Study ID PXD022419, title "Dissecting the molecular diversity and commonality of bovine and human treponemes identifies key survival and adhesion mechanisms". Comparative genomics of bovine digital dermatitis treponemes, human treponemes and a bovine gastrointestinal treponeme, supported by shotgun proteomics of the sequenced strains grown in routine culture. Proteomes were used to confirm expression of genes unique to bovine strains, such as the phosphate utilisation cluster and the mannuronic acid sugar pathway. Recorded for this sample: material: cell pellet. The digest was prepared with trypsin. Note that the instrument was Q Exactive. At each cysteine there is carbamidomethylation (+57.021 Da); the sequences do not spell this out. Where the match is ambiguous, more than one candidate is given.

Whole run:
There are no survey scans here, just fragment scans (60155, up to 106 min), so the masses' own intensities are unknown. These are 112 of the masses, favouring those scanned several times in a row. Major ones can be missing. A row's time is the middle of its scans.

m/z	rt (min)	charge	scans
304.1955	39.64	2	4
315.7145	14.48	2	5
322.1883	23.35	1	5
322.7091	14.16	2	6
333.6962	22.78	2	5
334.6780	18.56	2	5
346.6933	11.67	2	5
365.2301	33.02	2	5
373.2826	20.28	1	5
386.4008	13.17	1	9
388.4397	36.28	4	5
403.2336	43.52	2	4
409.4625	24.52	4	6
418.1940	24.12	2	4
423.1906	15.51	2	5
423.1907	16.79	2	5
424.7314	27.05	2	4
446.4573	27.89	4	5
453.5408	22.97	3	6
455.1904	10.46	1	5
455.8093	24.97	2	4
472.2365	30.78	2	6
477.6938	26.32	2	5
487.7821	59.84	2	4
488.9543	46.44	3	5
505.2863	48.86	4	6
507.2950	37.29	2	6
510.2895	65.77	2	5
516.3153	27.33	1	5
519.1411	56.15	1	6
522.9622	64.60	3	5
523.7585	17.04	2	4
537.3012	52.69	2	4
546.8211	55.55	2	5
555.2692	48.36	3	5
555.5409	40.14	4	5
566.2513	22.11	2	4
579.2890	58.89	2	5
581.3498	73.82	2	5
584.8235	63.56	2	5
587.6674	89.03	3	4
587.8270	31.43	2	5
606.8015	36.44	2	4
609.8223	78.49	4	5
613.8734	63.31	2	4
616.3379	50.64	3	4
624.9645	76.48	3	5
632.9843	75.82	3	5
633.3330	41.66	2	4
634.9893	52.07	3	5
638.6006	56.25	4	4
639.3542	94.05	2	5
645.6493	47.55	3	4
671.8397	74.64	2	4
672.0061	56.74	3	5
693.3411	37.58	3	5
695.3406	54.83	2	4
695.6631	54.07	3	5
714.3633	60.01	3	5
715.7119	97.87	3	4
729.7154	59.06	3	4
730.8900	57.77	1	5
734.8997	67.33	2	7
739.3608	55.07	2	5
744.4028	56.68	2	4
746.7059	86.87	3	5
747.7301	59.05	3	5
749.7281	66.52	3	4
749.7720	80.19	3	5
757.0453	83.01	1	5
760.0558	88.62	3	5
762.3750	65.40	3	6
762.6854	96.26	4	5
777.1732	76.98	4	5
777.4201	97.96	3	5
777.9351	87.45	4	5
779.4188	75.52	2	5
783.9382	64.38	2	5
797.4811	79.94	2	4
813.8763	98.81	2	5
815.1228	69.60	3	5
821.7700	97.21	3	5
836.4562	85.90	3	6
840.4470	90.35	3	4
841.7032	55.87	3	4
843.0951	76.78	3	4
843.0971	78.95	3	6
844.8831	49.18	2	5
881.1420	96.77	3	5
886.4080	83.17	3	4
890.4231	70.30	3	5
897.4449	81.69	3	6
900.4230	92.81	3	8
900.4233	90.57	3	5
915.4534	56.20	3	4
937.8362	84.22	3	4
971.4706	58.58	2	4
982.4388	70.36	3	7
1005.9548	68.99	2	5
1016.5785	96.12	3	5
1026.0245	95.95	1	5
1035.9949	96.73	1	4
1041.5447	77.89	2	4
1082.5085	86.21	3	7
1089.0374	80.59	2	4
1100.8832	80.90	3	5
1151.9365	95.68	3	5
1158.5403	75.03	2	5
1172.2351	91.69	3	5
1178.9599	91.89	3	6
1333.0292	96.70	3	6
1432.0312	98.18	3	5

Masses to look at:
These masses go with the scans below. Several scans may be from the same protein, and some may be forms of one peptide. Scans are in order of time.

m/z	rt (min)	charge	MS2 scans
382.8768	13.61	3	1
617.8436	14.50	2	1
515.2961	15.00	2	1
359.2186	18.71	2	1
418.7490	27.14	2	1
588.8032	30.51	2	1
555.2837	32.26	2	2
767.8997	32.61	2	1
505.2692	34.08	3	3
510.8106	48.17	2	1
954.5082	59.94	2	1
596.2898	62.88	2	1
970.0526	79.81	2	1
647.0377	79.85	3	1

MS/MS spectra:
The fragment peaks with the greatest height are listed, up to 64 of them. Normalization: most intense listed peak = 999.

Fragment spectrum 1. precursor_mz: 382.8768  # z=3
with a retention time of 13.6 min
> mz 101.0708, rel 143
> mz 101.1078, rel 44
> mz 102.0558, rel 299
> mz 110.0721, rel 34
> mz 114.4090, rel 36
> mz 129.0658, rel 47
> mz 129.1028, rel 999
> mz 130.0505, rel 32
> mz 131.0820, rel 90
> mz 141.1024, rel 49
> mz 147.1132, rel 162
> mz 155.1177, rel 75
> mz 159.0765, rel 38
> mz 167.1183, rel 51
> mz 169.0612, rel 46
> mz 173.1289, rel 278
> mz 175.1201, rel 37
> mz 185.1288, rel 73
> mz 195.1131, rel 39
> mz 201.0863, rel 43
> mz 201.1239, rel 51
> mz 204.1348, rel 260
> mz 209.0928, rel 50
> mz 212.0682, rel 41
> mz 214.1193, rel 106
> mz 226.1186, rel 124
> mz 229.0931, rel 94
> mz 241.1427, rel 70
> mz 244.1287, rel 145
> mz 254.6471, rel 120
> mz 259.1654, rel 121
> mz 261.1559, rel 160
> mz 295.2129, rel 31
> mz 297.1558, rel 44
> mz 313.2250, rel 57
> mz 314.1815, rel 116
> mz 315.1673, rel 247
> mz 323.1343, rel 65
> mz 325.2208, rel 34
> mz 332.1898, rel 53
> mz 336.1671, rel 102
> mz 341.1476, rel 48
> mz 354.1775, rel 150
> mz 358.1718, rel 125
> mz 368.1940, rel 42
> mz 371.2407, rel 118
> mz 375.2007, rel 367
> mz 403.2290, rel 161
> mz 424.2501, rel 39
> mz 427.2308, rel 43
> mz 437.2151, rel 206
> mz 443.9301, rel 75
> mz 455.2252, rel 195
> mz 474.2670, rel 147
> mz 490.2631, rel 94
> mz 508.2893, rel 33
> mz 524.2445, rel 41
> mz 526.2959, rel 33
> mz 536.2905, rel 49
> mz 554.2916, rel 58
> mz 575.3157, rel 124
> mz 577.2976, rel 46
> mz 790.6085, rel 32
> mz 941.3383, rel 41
Matched peaks:
  147.1132 y1 +K
  261.1559 y2 +N
  131.0820 y2^2
  375.2007 y3 +N
  474.2670 y4 +V
  575.3157 y5 +T
  315.1673 b3 +EGK
  129.1028 y1-H2O
  244.1287 y2-NH3
  358.1718 y3-NH3
  169.0612 b2-H2O
  297.1558 b3-H2O
  354.1775 b4-H2O
  455.2252 b5-H2O
  554.2916 b6-H2O
  102.0558 a1
  159.0765 a2
  101.1078 immonium K
Match: EGKGTVTVNNK (confident)
Likely also present: KLAEESSAQGK (3+), giving y2 204.1348, b3 313.2250, y4 403.2290, y5 490.2631, y6 577.2976

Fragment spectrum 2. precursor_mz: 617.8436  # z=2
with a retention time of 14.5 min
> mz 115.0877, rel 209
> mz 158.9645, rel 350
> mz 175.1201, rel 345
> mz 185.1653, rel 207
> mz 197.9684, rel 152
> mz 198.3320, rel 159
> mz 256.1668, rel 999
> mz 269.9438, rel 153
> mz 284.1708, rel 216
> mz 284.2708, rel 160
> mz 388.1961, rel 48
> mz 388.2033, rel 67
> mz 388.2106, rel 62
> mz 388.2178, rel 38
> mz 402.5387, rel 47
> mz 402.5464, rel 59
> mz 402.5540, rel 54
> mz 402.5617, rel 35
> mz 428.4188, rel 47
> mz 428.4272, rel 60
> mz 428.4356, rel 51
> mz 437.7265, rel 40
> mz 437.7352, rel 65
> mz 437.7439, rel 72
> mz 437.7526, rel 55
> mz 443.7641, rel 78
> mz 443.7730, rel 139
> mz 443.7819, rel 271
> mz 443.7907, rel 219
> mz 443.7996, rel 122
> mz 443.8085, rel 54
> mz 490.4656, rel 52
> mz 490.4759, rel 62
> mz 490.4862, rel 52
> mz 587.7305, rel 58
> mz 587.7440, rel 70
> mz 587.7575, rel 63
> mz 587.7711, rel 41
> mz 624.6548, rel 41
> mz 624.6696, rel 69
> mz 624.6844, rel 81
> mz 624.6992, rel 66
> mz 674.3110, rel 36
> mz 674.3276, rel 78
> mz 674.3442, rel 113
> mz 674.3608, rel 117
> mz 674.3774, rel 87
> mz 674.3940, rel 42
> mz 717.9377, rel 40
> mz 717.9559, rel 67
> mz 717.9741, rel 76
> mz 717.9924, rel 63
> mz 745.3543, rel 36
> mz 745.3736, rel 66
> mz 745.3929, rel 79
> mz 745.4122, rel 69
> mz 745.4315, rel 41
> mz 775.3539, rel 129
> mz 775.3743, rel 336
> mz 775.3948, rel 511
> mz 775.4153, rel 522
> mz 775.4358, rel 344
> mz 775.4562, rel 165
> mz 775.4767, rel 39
Matched peaks: -
Match: unidentified

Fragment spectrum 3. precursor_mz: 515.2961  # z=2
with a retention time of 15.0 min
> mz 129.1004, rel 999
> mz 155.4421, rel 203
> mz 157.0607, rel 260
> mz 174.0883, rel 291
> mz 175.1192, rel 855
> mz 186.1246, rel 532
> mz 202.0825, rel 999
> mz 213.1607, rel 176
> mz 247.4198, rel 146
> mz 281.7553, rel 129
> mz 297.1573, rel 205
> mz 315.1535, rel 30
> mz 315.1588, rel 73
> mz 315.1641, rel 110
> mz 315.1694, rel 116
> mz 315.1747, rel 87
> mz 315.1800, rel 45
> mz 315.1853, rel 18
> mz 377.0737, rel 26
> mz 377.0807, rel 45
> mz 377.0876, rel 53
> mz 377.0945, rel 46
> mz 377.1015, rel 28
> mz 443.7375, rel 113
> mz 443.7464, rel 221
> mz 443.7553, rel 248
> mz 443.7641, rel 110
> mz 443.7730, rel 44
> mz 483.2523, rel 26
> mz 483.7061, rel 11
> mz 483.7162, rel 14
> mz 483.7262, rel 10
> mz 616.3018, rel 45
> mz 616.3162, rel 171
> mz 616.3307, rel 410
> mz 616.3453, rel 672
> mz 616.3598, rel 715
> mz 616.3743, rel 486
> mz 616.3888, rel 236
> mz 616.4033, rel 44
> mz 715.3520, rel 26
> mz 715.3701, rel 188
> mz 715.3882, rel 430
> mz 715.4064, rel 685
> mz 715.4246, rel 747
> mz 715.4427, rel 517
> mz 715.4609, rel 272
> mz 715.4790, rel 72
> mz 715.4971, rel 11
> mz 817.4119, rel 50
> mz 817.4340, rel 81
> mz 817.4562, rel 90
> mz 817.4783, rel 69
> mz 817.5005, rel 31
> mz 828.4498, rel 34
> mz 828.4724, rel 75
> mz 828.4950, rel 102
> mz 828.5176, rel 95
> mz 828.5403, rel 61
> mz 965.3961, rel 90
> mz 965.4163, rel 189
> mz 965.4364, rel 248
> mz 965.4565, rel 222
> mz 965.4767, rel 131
Matched peaks:
  175.1192 y1 +R
  616.3453 y5
  715.4246 y6 +V
  828.4950 y7 +L
  202.0825 b2 +NS
  315.1641 b3 +L
  297.1573 b3-H2O
  174.0883 a2
Match: NSLVAQNKR (probable)

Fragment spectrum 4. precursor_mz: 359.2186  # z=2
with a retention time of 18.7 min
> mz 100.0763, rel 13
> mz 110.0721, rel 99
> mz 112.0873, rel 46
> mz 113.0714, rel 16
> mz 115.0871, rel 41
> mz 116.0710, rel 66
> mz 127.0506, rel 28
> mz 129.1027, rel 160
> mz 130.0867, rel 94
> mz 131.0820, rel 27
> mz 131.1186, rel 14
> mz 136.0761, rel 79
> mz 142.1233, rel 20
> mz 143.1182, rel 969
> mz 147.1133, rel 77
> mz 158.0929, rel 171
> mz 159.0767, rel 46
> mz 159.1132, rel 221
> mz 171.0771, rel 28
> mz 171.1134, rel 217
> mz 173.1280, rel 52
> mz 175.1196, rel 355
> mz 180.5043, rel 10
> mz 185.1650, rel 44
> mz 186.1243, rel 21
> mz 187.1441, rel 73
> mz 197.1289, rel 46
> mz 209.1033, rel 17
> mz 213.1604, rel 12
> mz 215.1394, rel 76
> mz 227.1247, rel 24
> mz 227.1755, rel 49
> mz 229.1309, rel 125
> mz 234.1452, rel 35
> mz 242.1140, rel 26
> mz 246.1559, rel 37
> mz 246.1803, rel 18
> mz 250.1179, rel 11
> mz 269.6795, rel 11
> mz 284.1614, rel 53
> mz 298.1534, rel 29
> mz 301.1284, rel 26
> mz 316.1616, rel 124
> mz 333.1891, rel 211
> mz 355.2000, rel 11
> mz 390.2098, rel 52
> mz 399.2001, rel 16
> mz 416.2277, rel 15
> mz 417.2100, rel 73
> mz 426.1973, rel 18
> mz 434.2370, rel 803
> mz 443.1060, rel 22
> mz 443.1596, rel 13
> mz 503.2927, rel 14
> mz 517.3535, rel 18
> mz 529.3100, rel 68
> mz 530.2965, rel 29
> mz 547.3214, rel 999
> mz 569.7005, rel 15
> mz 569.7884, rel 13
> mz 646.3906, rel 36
Matched peaks:
  175.1196 y1 +R
  246.1559 y2 +A
  333.1891 y3 +S
  434.2370 y4 +T
  547.3214 y5 +I
  646.3906 y6 +V
  171.1134 b2 +AV
  158.0929 y1-NH3
  229.1309 y2-NH3
  316.1616 y3-NH3
  416.2277 y4-H2O
  417.2100 y4-NH3
  529.3100 y5-H2O
  530.2965 y5-NH3
  143.1182 a2
  131.0820 internal SA-CO
  159.0767 internal SA
  185.1650 internal VI-CO
  187.1441 internal IT-CO
  197.1289 internal IT-H2O
  213.1604 internal VI
  215.1394 internal IT
  112.0873 immonium R-NH3
Match: AVITSAR (confident)

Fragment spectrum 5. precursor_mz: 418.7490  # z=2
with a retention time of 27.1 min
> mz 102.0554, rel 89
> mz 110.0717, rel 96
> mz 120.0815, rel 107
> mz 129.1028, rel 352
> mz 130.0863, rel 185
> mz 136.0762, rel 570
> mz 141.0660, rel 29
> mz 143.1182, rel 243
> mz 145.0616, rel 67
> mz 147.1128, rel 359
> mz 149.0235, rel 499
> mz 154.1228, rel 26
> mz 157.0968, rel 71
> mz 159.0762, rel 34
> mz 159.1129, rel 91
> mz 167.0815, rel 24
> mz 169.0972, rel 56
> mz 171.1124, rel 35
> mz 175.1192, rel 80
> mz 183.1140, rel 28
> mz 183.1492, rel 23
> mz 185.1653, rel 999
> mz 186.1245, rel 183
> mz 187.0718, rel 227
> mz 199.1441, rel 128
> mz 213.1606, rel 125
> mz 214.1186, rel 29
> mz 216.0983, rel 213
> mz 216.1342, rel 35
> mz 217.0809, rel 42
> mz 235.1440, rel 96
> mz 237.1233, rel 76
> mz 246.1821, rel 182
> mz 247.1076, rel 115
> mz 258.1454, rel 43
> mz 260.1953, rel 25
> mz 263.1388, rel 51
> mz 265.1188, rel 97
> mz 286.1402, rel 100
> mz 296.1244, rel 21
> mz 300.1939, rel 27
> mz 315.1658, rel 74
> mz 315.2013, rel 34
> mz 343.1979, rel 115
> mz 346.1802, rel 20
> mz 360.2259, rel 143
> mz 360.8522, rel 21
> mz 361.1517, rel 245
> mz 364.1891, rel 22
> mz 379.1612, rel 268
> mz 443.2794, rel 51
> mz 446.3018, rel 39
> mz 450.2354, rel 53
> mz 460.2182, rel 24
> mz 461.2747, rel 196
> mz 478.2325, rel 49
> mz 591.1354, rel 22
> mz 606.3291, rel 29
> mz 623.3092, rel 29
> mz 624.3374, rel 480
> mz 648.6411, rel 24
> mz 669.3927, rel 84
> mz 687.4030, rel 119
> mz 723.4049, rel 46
Matched peaks:
  147.1128 y1 +K
  246.1821 y2 +V
  360.2259 y3 +N
  461.2747 y4 +T
  624.3374 y5 +Y
  723.4049 y6 +V
  213.1606 b2 +LV
  129.1028 y1-H2O
  130.0863 y1-NH3
  343.1979 y3-NH3
  606.3291 y5-H2O
  185.1653 a2
  186.1245 internal NV-CO
  214.1186 internal NV
  216.0983 internal TN
  235.1440 internal VY-CO
  237.1233 internal YT-CO
  247.1076 internal YT-H2O
  263.1388 internal VY
  265.1188 internal YT
  315.1658 internal TNV
  346.1802 internal VYT-H2O
  361.1517 internal YTN-H2O
  364.1891 internal VYT
  379.1612 internal YTN
  478.2325 internal VYTN
  136.0762 immonium Y
Match: LVYTNVK (confident)

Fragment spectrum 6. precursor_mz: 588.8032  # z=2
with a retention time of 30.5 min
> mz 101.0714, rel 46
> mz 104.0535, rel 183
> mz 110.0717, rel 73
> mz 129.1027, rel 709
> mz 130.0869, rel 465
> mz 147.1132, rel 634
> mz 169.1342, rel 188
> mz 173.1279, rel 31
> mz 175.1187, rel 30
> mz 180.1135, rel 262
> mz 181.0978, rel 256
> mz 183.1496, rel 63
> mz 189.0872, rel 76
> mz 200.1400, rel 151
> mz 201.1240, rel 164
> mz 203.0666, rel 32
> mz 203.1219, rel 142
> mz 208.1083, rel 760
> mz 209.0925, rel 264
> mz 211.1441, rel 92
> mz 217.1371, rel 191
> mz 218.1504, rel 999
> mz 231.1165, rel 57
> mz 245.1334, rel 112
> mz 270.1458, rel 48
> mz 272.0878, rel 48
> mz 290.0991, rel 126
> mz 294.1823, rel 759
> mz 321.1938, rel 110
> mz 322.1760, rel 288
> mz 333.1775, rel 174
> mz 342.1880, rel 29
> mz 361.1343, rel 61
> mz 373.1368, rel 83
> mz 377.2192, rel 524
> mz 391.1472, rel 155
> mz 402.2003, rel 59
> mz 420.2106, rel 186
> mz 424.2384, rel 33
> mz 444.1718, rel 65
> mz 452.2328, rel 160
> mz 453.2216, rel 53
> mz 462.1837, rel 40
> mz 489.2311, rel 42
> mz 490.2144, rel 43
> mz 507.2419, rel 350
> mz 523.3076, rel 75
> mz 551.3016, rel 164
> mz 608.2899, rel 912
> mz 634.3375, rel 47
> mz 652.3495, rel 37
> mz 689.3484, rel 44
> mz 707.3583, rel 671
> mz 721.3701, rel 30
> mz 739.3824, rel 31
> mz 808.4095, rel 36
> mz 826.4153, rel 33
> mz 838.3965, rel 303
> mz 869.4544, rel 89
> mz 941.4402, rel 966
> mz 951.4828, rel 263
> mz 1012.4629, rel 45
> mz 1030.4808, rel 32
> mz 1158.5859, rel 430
Matched peaks:
  147.1132 y1 +K
  218.1504 y2 +A
  333.1775 y3 +D
  420.2106 y4 +S
  507.2419 y5 +S
  608.2899 y6 +T
  707.3583 y7 +V
  838.3965 y8 +M
  951.4828 y9 +L
  1030.4808 b10
  129.1027 y1-H2O
  130.0869 y1-NH3
  200.1400 y2-H2O
  201.1240 y2-NH3
  402.2003 y4-H2O
  489.2311 y5-H2O
  490.2144 y5-NH3
  689.3484 y7-H2O
  208.1083 b2-H2O
  209.0925 b2-NH3
  321.1938 b3-H2O
  322.1760 b3-NH3
  452.2328 b4-H2O
  453.2216 b4-NH3
  551.3016 b5-H2O
  652.3495 b6-H2O
  739.3824 b7-H2O
  826.4153 b8-H2O
  941.4402 b9-H2O
  101.0714 a1
  183.1496 internal PL-CO
  189.0872 internal TS
  203.0666 internal SD
  203.1219 internal MV-CO
  211.1441 internal PL
  217.1371 internal LM-CO
  231.1165 internal MV
  245.1334 internal LM
  272.0878 internal SSD-H2O
  290.0991 internal SSD
  342.1880 internal PLM
  361.1343 internal SSDA
  391.1472 internal TSSD
  104.0535 immonium M
Match: QPLMVTSSDAK (confident)

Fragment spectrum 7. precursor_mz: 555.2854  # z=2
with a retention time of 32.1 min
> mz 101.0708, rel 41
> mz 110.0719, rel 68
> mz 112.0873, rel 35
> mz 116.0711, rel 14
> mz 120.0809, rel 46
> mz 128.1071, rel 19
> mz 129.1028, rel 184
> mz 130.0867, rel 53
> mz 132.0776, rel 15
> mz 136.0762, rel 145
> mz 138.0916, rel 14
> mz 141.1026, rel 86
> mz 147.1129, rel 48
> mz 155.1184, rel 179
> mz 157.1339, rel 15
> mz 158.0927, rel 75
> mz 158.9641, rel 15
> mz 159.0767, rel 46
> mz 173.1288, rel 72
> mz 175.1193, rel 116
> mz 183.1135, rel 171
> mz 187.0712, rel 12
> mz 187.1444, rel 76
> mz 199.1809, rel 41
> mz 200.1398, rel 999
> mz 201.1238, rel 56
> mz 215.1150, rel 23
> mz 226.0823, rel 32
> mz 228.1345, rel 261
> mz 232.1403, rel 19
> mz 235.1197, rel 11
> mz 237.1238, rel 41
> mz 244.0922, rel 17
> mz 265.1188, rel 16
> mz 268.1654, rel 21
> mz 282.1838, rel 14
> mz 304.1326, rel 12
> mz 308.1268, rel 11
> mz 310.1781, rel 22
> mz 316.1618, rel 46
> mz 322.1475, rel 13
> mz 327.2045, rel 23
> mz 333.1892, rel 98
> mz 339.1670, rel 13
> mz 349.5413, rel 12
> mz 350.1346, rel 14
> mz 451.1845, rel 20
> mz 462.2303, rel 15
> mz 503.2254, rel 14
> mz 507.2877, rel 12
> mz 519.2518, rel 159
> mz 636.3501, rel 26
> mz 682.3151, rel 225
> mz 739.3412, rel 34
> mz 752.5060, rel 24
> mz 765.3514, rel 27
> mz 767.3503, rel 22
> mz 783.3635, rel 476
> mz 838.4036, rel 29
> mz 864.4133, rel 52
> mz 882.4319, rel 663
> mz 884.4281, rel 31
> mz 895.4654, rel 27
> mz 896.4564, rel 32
Matched peaks:
  175.1193 y1 +R
  232.1403 y2 +G
  333.1892 y3 +T
  462.2303 y4 +E
  519.2518 y5 +G
  682.3151 y6 +Y
  783.3635 y7 +T
  882.4319 y8 +V
  228.1345 b2 +NI
  327.2045 b3 +V
  158.0927 y1-NH3
  215.1150 y2-NH3
  316.1618 y3-NH3
  765.3514 y7-H2O
  864.4133 y8-H2O
  310.1781 b3-NH3
  200.1398 a2
  159.0767 internal TG
  173.1288 internal VT-CO
  183.1135 internal VT-H2O
  187.0712 internal GE
  201.1238 internal VT
  237.1238 internal TY-CO
  265.1188 internal TY
  350.1346 internal YGE
  451.1845 internal TYGE
  112.0873 immonium R-NH3
  136.0762 immonium Y
Match: NIVTYGETGR (confident)

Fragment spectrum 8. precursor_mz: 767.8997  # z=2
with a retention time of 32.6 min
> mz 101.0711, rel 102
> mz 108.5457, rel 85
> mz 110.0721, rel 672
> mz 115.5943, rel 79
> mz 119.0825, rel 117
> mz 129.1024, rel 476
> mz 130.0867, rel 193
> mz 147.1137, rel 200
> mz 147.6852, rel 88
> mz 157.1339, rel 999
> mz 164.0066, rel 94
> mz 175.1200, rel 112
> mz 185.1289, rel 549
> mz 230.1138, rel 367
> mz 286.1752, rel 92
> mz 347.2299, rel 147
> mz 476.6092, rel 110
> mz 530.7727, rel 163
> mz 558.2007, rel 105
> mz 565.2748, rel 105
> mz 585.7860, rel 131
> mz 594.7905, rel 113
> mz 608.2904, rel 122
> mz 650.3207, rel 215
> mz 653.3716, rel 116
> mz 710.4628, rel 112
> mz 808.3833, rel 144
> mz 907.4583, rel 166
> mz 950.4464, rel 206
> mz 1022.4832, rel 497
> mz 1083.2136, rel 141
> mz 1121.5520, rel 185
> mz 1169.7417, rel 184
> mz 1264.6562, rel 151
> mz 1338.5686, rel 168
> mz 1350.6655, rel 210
Matched peaks:
  147.1137 y1 +K
  347.2299 y3 +SL
  1022.4832 y9
  1121.5520 y10 +V
  1350.6655 y12 +TQ
  185.1289 b2 +AL
  286.1752 b3 +T
  650.3207 b6 +QVD[Cation:Na]
  950.4464 b9 +VSN
  594.7905 b11^2 +HT
  129.1024 y1-H2O
  130.0867 y1-NH3
  585.7860 b11-H2O^2
  157.1339 a2
  230.1138 internal TQ
  101.0711 immonium Q
  110.0721 immonium H
Match: ALTQVDVSNHTSLK with a sodium ion in place of a proton (+21.982 Da) (unlocalised) (probable)

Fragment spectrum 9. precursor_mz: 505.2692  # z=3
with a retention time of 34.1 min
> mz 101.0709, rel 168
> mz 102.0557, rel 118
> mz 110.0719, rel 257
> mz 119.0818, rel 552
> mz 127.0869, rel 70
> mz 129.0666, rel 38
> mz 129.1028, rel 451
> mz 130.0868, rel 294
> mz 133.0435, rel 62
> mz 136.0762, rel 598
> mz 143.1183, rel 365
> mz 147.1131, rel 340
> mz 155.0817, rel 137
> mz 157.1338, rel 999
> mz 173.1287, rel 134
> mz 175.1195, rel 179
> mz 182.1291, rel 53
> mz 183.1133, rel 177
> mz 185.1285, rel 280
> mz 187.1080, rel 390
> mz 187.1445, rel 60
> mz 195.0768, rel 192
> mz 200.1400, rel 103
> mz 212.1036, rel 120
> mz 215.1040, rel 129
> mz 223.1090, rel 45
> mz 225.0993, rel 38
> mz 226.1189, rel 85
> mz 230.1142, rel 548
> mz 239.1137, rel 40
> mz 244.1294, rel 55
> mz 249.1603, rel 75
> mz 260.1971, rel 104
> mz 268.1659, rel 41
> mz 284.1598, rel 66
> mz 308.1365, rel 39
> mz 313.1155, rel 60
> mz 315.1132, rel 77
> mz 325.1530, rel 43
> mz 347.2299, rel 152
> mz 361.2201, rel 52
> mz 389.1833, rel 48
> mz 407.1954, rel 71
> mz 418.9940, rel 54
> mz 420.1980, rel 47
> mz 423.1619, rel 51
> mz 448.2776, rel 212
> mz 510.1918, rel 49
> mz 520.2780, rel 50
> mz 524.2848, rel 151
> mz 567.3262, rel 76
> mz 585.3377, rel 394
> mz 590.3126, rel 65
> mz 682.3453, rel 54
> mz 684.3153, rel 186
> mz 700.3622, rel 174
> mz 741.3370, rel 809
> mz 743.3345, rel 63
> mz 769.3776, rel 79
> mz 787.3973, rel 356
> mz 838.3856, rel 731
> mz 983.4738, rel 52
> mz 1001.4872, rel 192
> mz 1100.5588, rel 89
Against scan 8, the neutral mass is about 21.00 Da lighter. The peaks in common include scan 8's b2, y1 and y3. Moved by the same mass: that scan's y9 to 1001.4872, y10 to 1100.5588.
Matched peaks:
  147.1131 y1 +K
  260.1971 y2 +L
  347.2299 y3 +S
  448.2776 y4 +T
  585.3377 y5 +H
  700.3622 y6 +N[Deamidated]
  787.3973 y7 +S
  1001.4872 y9 +DV
  1100.5588 y10 +V
  185.1285 b2 +AL
  129.1028 y1-H2O
  130.0868 y1-NH3
  567.3262 y5-H2O
  769.3776 y7-H2O
  983.4738 y9-H2O
  268.1659 b3-H2O
  157.1338 a2
  101.0709 immonium Q
  110.0719 immonium H
Match: ALTQVDVSN[Deamidated]HTSLK (confident)

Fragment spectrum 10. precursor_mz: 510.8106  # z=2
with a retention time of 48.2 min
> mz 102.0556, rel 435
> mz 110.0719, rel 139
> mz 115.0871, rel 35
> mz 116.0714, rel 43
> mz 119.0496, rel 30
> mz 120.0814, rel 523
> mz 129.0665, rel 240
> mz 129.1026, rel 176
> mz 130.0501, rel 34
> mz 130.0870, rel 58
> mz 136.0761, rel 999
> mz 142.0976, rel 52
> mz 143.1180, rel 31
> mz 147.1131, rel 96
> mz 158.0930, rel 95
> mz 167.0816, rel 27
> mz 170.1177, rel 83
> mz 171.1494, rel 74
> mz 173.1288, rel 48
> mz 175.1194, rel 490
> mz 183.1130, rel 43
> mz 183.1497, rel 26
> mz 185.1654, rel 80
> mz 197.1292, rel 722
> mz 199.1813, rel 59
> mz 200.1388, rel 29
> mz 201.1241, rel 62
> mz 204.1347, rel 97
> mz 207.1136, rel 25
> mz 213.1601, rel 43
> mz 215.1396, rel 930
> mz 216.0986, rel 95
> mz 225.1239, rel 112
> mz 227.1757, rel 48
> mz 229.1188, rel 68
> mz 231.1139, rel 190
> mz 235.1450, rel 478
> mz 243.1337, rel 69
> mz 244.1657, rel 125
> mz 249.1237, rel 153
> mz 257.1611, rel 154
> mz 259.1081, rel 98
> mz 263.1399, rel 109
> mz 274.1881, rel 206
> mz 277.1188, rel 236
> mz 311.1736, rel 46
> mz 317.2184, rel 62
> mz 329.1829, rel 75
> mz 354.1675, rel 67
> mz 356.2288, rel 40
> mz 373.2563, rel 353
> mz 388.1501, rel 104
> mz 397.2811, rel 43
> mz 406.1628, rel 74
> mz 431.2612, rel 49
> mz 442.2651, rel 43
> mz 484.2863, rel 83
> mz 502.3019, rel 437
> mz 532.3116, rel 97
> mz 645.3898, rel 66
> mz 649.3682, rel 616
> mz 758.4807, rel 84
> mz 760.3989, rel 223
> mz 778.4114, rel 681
Matched peaks:
  147.1131 y1 +K
  204.1347 y2 +G
  317.2184 y3 +L
  431.2612 y4 +N
  532.3116 y5 +T
  645.3898 y6 +L
  758.4807 y7 +I
  263.1399 b2 +YV
  129.1026 y1-H2O
  130.0870 y1-NH3
  235.1450 a2
  502.3019 prec-NH3^2
  311.1736 internal LTN-H2O
  329.1829 internal LTN
  442.2651 internal ILTN
  136.0761 immonium Y
Match: YVILTNLGK (confident)

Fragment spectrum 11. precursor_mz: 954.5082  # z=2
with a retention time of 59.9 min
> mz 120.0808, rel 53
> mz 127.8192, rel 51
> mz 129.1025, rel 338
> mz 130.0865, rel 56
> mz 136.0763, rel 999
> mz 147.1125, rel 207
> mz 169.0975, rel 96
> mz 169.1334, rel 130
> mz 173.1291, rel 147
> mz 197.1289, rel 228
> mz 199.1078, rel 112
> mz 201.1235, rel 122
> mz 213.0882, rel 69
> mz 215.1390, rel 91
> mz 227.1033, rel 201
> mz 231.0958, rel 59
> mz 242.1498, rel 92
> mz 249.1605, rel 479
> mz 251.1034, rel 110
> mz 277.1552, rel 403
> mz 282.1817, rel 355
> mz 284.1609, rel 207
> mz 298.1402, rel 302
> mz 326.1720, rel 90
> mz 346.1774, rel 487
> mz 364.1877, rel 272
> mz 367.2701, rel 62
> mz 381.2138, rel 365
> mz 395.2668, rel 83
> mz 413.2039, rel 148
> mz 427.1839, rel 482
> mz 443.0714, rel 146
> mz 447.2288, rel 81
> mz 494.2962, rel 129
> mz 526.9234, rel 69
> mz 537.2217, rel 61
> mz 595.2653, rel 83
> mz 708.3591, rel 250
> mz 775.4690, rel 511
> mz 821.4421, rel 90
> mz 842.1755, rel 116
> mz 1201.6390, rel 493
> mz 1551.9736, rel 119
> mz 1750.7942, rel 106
Matched peaks:
  147.1125 y1 +K
  381.2138 y3 +YA
  494.2962 y4 +I
  775.4690 y7 +PAL
  1201.6390 y11
  277.1552 b2 +IY
  364.1877 b3 +S
  129.1025 y1-H2O
  130.0865 y1-NH3
  201.1235 y2-NH3
  346.1774 b3-H2O
  249.1605 a2
  169.0975 internal PA
  197.1289 internal LT-H2O
  199.1078 internal EP-CO
  213.0882 internal TE-H2O
  215.1390 internal LT
  227.1033 internal EP
  231.0958 internal TE
  251.1034 internal YS
  282.1817 internal PAL
  298.1402 internal PEA
  395.2668 internal PALI
  427.1839 internal EPEA
  136.0763 immonium Y
Match: IYSLTEPEAEPALIYAK (probable)

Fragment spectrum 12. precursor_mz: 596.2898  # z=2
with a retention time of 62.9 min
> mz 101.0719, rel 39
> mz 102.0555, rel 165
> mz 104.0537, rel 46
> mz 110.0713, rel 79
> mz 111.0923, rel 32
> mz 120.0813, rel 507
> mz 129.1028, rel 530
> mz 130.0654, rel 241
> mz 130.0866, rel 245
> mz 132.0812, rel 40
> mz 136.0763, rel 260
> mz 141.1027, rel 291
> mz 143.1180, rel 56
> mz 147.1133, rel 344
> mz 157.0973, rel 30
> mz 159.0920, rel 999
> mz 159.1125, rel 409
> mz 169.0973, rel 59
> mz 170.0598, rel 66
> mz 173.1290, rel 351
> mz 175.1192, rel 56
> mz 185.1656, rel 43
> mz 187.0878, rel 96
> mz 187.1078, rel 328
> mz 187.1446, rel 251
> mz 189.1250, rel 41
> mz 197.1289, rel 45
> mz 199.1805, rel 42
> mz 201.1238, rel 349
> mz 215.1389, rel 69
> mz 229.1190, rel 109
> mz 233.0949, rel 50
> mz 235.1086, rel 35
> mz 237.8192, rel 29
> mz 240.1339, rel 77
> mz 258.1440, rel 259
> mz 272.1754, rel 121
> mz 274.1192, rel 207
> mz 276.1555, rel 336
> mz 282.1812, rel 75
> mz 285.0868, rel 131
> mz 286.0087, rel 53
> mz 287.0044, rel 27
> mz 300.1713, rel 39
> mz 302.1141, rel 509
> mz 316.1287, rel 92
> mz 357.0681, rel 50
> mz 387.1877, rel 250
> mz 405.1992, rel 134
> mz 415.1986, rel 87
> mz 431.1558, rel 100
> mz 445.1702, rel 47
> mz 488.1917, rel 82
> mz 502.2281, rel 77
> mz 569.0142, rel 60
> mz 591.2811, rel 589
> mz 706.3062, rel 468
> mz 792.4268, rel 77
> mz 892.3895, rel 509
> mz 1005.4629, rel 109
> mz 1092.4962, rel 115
Matched peaks:
  147.1133 y1 +K
  276.1555 y2 +E
  405.1992 y3 +E
  591.2811 y4 +W
  706.3062 y5 +D
  892.3895 y6 +W
  1005.4629 y7 +L
  1092.4962 y8 +S
  187.1078 b2 +VS
  129.1028 y1-H2O
  130.0866 y1-NH3
  258.1440 y2-H2O
  387.1877 y3-H2O
  169.0973 b2-H2O
  282.1812 b3-H2O
  159.1125 a2
  173.1290 internal SL-CO
  201.1238 internal SL
  272.1754 internal LW-CO
  274.1192 internal WD-CO
  300.1713 internal LW
  302.1141 internal WD
  316.1287 internal WE
  415.1986 internal LWD
  431.1558 internal DWE
  445.1702 internal WEE
  488.1917 internal WDW
  502.2281 internal SLWD
  102.0555 immonium E
  159.0920 immonium W
Match: VSLWDWEEK (confident)

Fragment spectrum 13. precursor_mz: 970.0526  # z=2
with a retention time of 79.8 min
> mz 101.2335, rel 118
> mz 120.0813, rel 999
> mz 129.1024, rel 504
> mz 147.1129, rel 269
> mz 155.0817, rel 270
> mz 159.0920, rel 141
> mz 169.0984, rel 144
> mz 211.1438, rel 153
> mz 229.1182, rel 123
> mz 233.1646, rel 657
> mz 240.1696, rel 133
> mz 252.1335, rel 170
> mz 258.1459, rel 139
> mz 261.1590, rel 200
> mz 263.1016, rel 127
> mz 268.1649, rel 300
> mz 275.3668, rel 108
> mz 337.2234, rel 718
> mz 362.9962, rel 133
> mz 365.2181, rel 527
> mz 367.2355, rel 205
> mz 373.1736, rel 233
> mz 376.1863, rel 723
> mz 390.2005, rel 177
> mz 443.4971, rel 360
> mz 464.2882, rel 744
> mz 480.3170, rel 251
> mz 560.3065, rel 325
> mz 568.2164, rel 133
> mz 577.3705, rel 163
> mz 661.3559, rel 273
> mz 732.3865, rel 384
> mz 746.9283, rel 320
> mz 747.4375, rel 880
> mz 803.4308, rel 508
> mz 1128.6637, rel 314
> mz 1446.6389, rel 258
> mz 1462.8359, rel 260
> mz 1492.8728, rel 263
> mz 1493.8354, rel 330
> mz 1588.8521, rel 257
Matched peaks:
  147.1129 y1 +K
  390.2005 y3 +NE
  560.3065 y5 +GL
  661.3559 y6 +T
  732.3865 y7 +A
  803.4308 y8 +A
  1128.6637 y11 +VLL
  1492.8728 y15
  746.9283 y15^2
  261.1590 b2 +LF
  376.1863 b3 +D
  129.1024 y1-H2O
  258.1459 y2-H2O
  373.1736 y3-NH3
  233.1646 a2
  155.0817 internal PG
  169.0984 internal AP
  252.1335 internal PPG
  263.1016 internal FD
  268.1649 internal PGI
  365.2181 internal PPGI
  367.2355 internal PGIV
  464.2882 internal PPGIV
  480.3170 internal PGIVL
  577.3705 internal PPGIVL
  120.0813 immonium F
Match: LFDAPPGIVLLAATGLNEK (confident)

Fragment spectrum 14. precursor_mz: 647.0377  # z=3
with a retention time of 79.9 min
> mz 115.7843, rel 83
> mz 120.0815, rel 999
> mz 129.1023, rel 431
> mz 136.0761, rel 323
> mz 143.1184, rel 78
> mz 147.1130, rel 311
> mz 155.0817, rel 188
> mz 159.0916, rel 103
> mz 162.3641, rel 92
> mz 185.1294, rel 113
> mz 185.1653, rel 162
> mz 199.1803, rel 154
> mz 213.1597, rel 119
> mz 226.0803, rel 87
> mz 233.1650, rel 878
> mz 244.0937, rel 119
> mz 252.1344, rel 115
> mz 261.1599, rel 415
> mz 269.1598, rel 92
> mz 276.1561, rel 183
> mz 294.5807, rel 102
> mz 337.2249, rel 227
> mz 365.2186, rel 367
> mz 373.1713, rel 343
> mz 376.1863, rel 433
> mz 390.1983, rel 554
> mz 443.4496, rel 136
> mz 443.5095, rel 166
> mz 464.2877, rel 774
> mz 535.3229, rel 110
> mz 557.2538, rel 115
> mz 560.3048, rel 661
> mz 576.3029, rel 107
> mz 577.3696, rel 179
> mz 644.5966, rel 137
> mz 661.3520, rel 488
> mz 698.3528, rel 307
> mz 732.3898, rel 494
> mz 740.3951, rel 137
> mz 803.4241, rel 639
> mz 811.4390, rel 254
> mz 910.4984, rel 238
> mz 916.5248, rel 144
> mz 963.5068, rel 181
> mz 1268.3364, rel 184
The same neutral mass as scan 13, at another charge and at about the same time. Shared peaks include that scan's b2, b3, y1, y3, y5, y6, y7 and y8.
Matched peaks:
  147.1130 y1 +K
  276.1561 y2 +E
  390.1983 y3 +N
  560.3048 y5 +GL
  661.3520 y6 +T
  732.3898 y7 +A
  803.4241 y8 +A
  261.1599 b2 +LF
  376.1863 b3 +D
  698.3528 b7
  811.4390 b8 +I
  910.4984 b9 +V
  129.1023 y1-H2O
  373.1713 y3-NH3
  233.1650 a2
  155.0817 internal PG
  185.1294 internal LA
  185.1653 internal IV-CO
  213.1597 internal IV
  226.0803 internal NE-H2O
  244.0937 internal NE
  252.1344 internal PPG
  365.2186 internal PPGI
  464.2877 internal PPGIV
  577.3696 internal PPGIVL
  120.0815 immonium F
Match: LFDAPPGIVLLAATGLNEK (confident)

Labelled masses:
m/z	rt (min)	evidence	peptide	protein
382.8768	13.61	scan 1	EGKGTVTVNNK	rpsI
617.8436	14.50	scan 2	unlabelled	-
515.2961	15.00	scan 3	NSLVAQNKR	WD40 repeat domain-containing protein (A0AAE6IVG8)
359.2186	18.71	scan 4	AVITSAR	WD40 repeat domain-containing protein (A0AAE6IVG8)
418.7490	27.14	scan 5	LVYTNVK	WD40 repeat domain-containing protein (A0AAE6IVG8)
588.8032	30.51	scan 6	QPLMVTSSDAK	rpsI
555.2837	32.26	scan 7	NIVTYGETGR	WD40 repeat domain-containing protein (A0AAE6IVG8)
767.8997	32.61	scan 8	ALTQVDVSNHTSLK, carrying a sodium ion in place of a proton (+21.982 Da) at an undetermined site	rpsI
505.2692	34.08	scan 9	ALTQVDVSN[Deamidated]HTSLK	rpsI
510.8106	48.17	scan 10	YVILTNLGK	WD40 repeat domain-containing protein (A0AAE6IVG8)
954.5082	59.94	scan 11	IYSLTEPEAEPALIYAK	WD40 repeat domain-containing protein (A0AAE6IVG8)
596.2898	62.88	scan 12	VSLWDWEEK	WD40 repeat domain-containing protein (A0AAE6IVG8)
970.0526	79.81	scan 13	LFDAPPGIVLLAATGLNEK	WD40 repeat domain-containing protein (A0AAE6IVG8)
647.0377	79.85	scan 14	LFDAPPGIVLLAATGLNEK	WD40 repeat domain-containing protein (A0AAE6IVG8)

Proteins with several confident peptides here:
- Scans 1, 6, 8 and 9: 3 peptides of Small ribosomal subunit protein uS9 (rpsI, A0A0B7GPX1, Treponema phagedenis). These scans cover residues 22-32, 49-59 and 85-98 of its 129 residues.
- Scans 3, 4, 5, 7, 10, 11, 12, 13 and 14: 8 peptides of WD40 repeat domain-containing protein (FUT82_12250, A0AAE6IVG8, Treponema phagedenis). These scans cover residues 277-285, 331-366, 460-466, 523-539 and 730-747 of its 801 residues.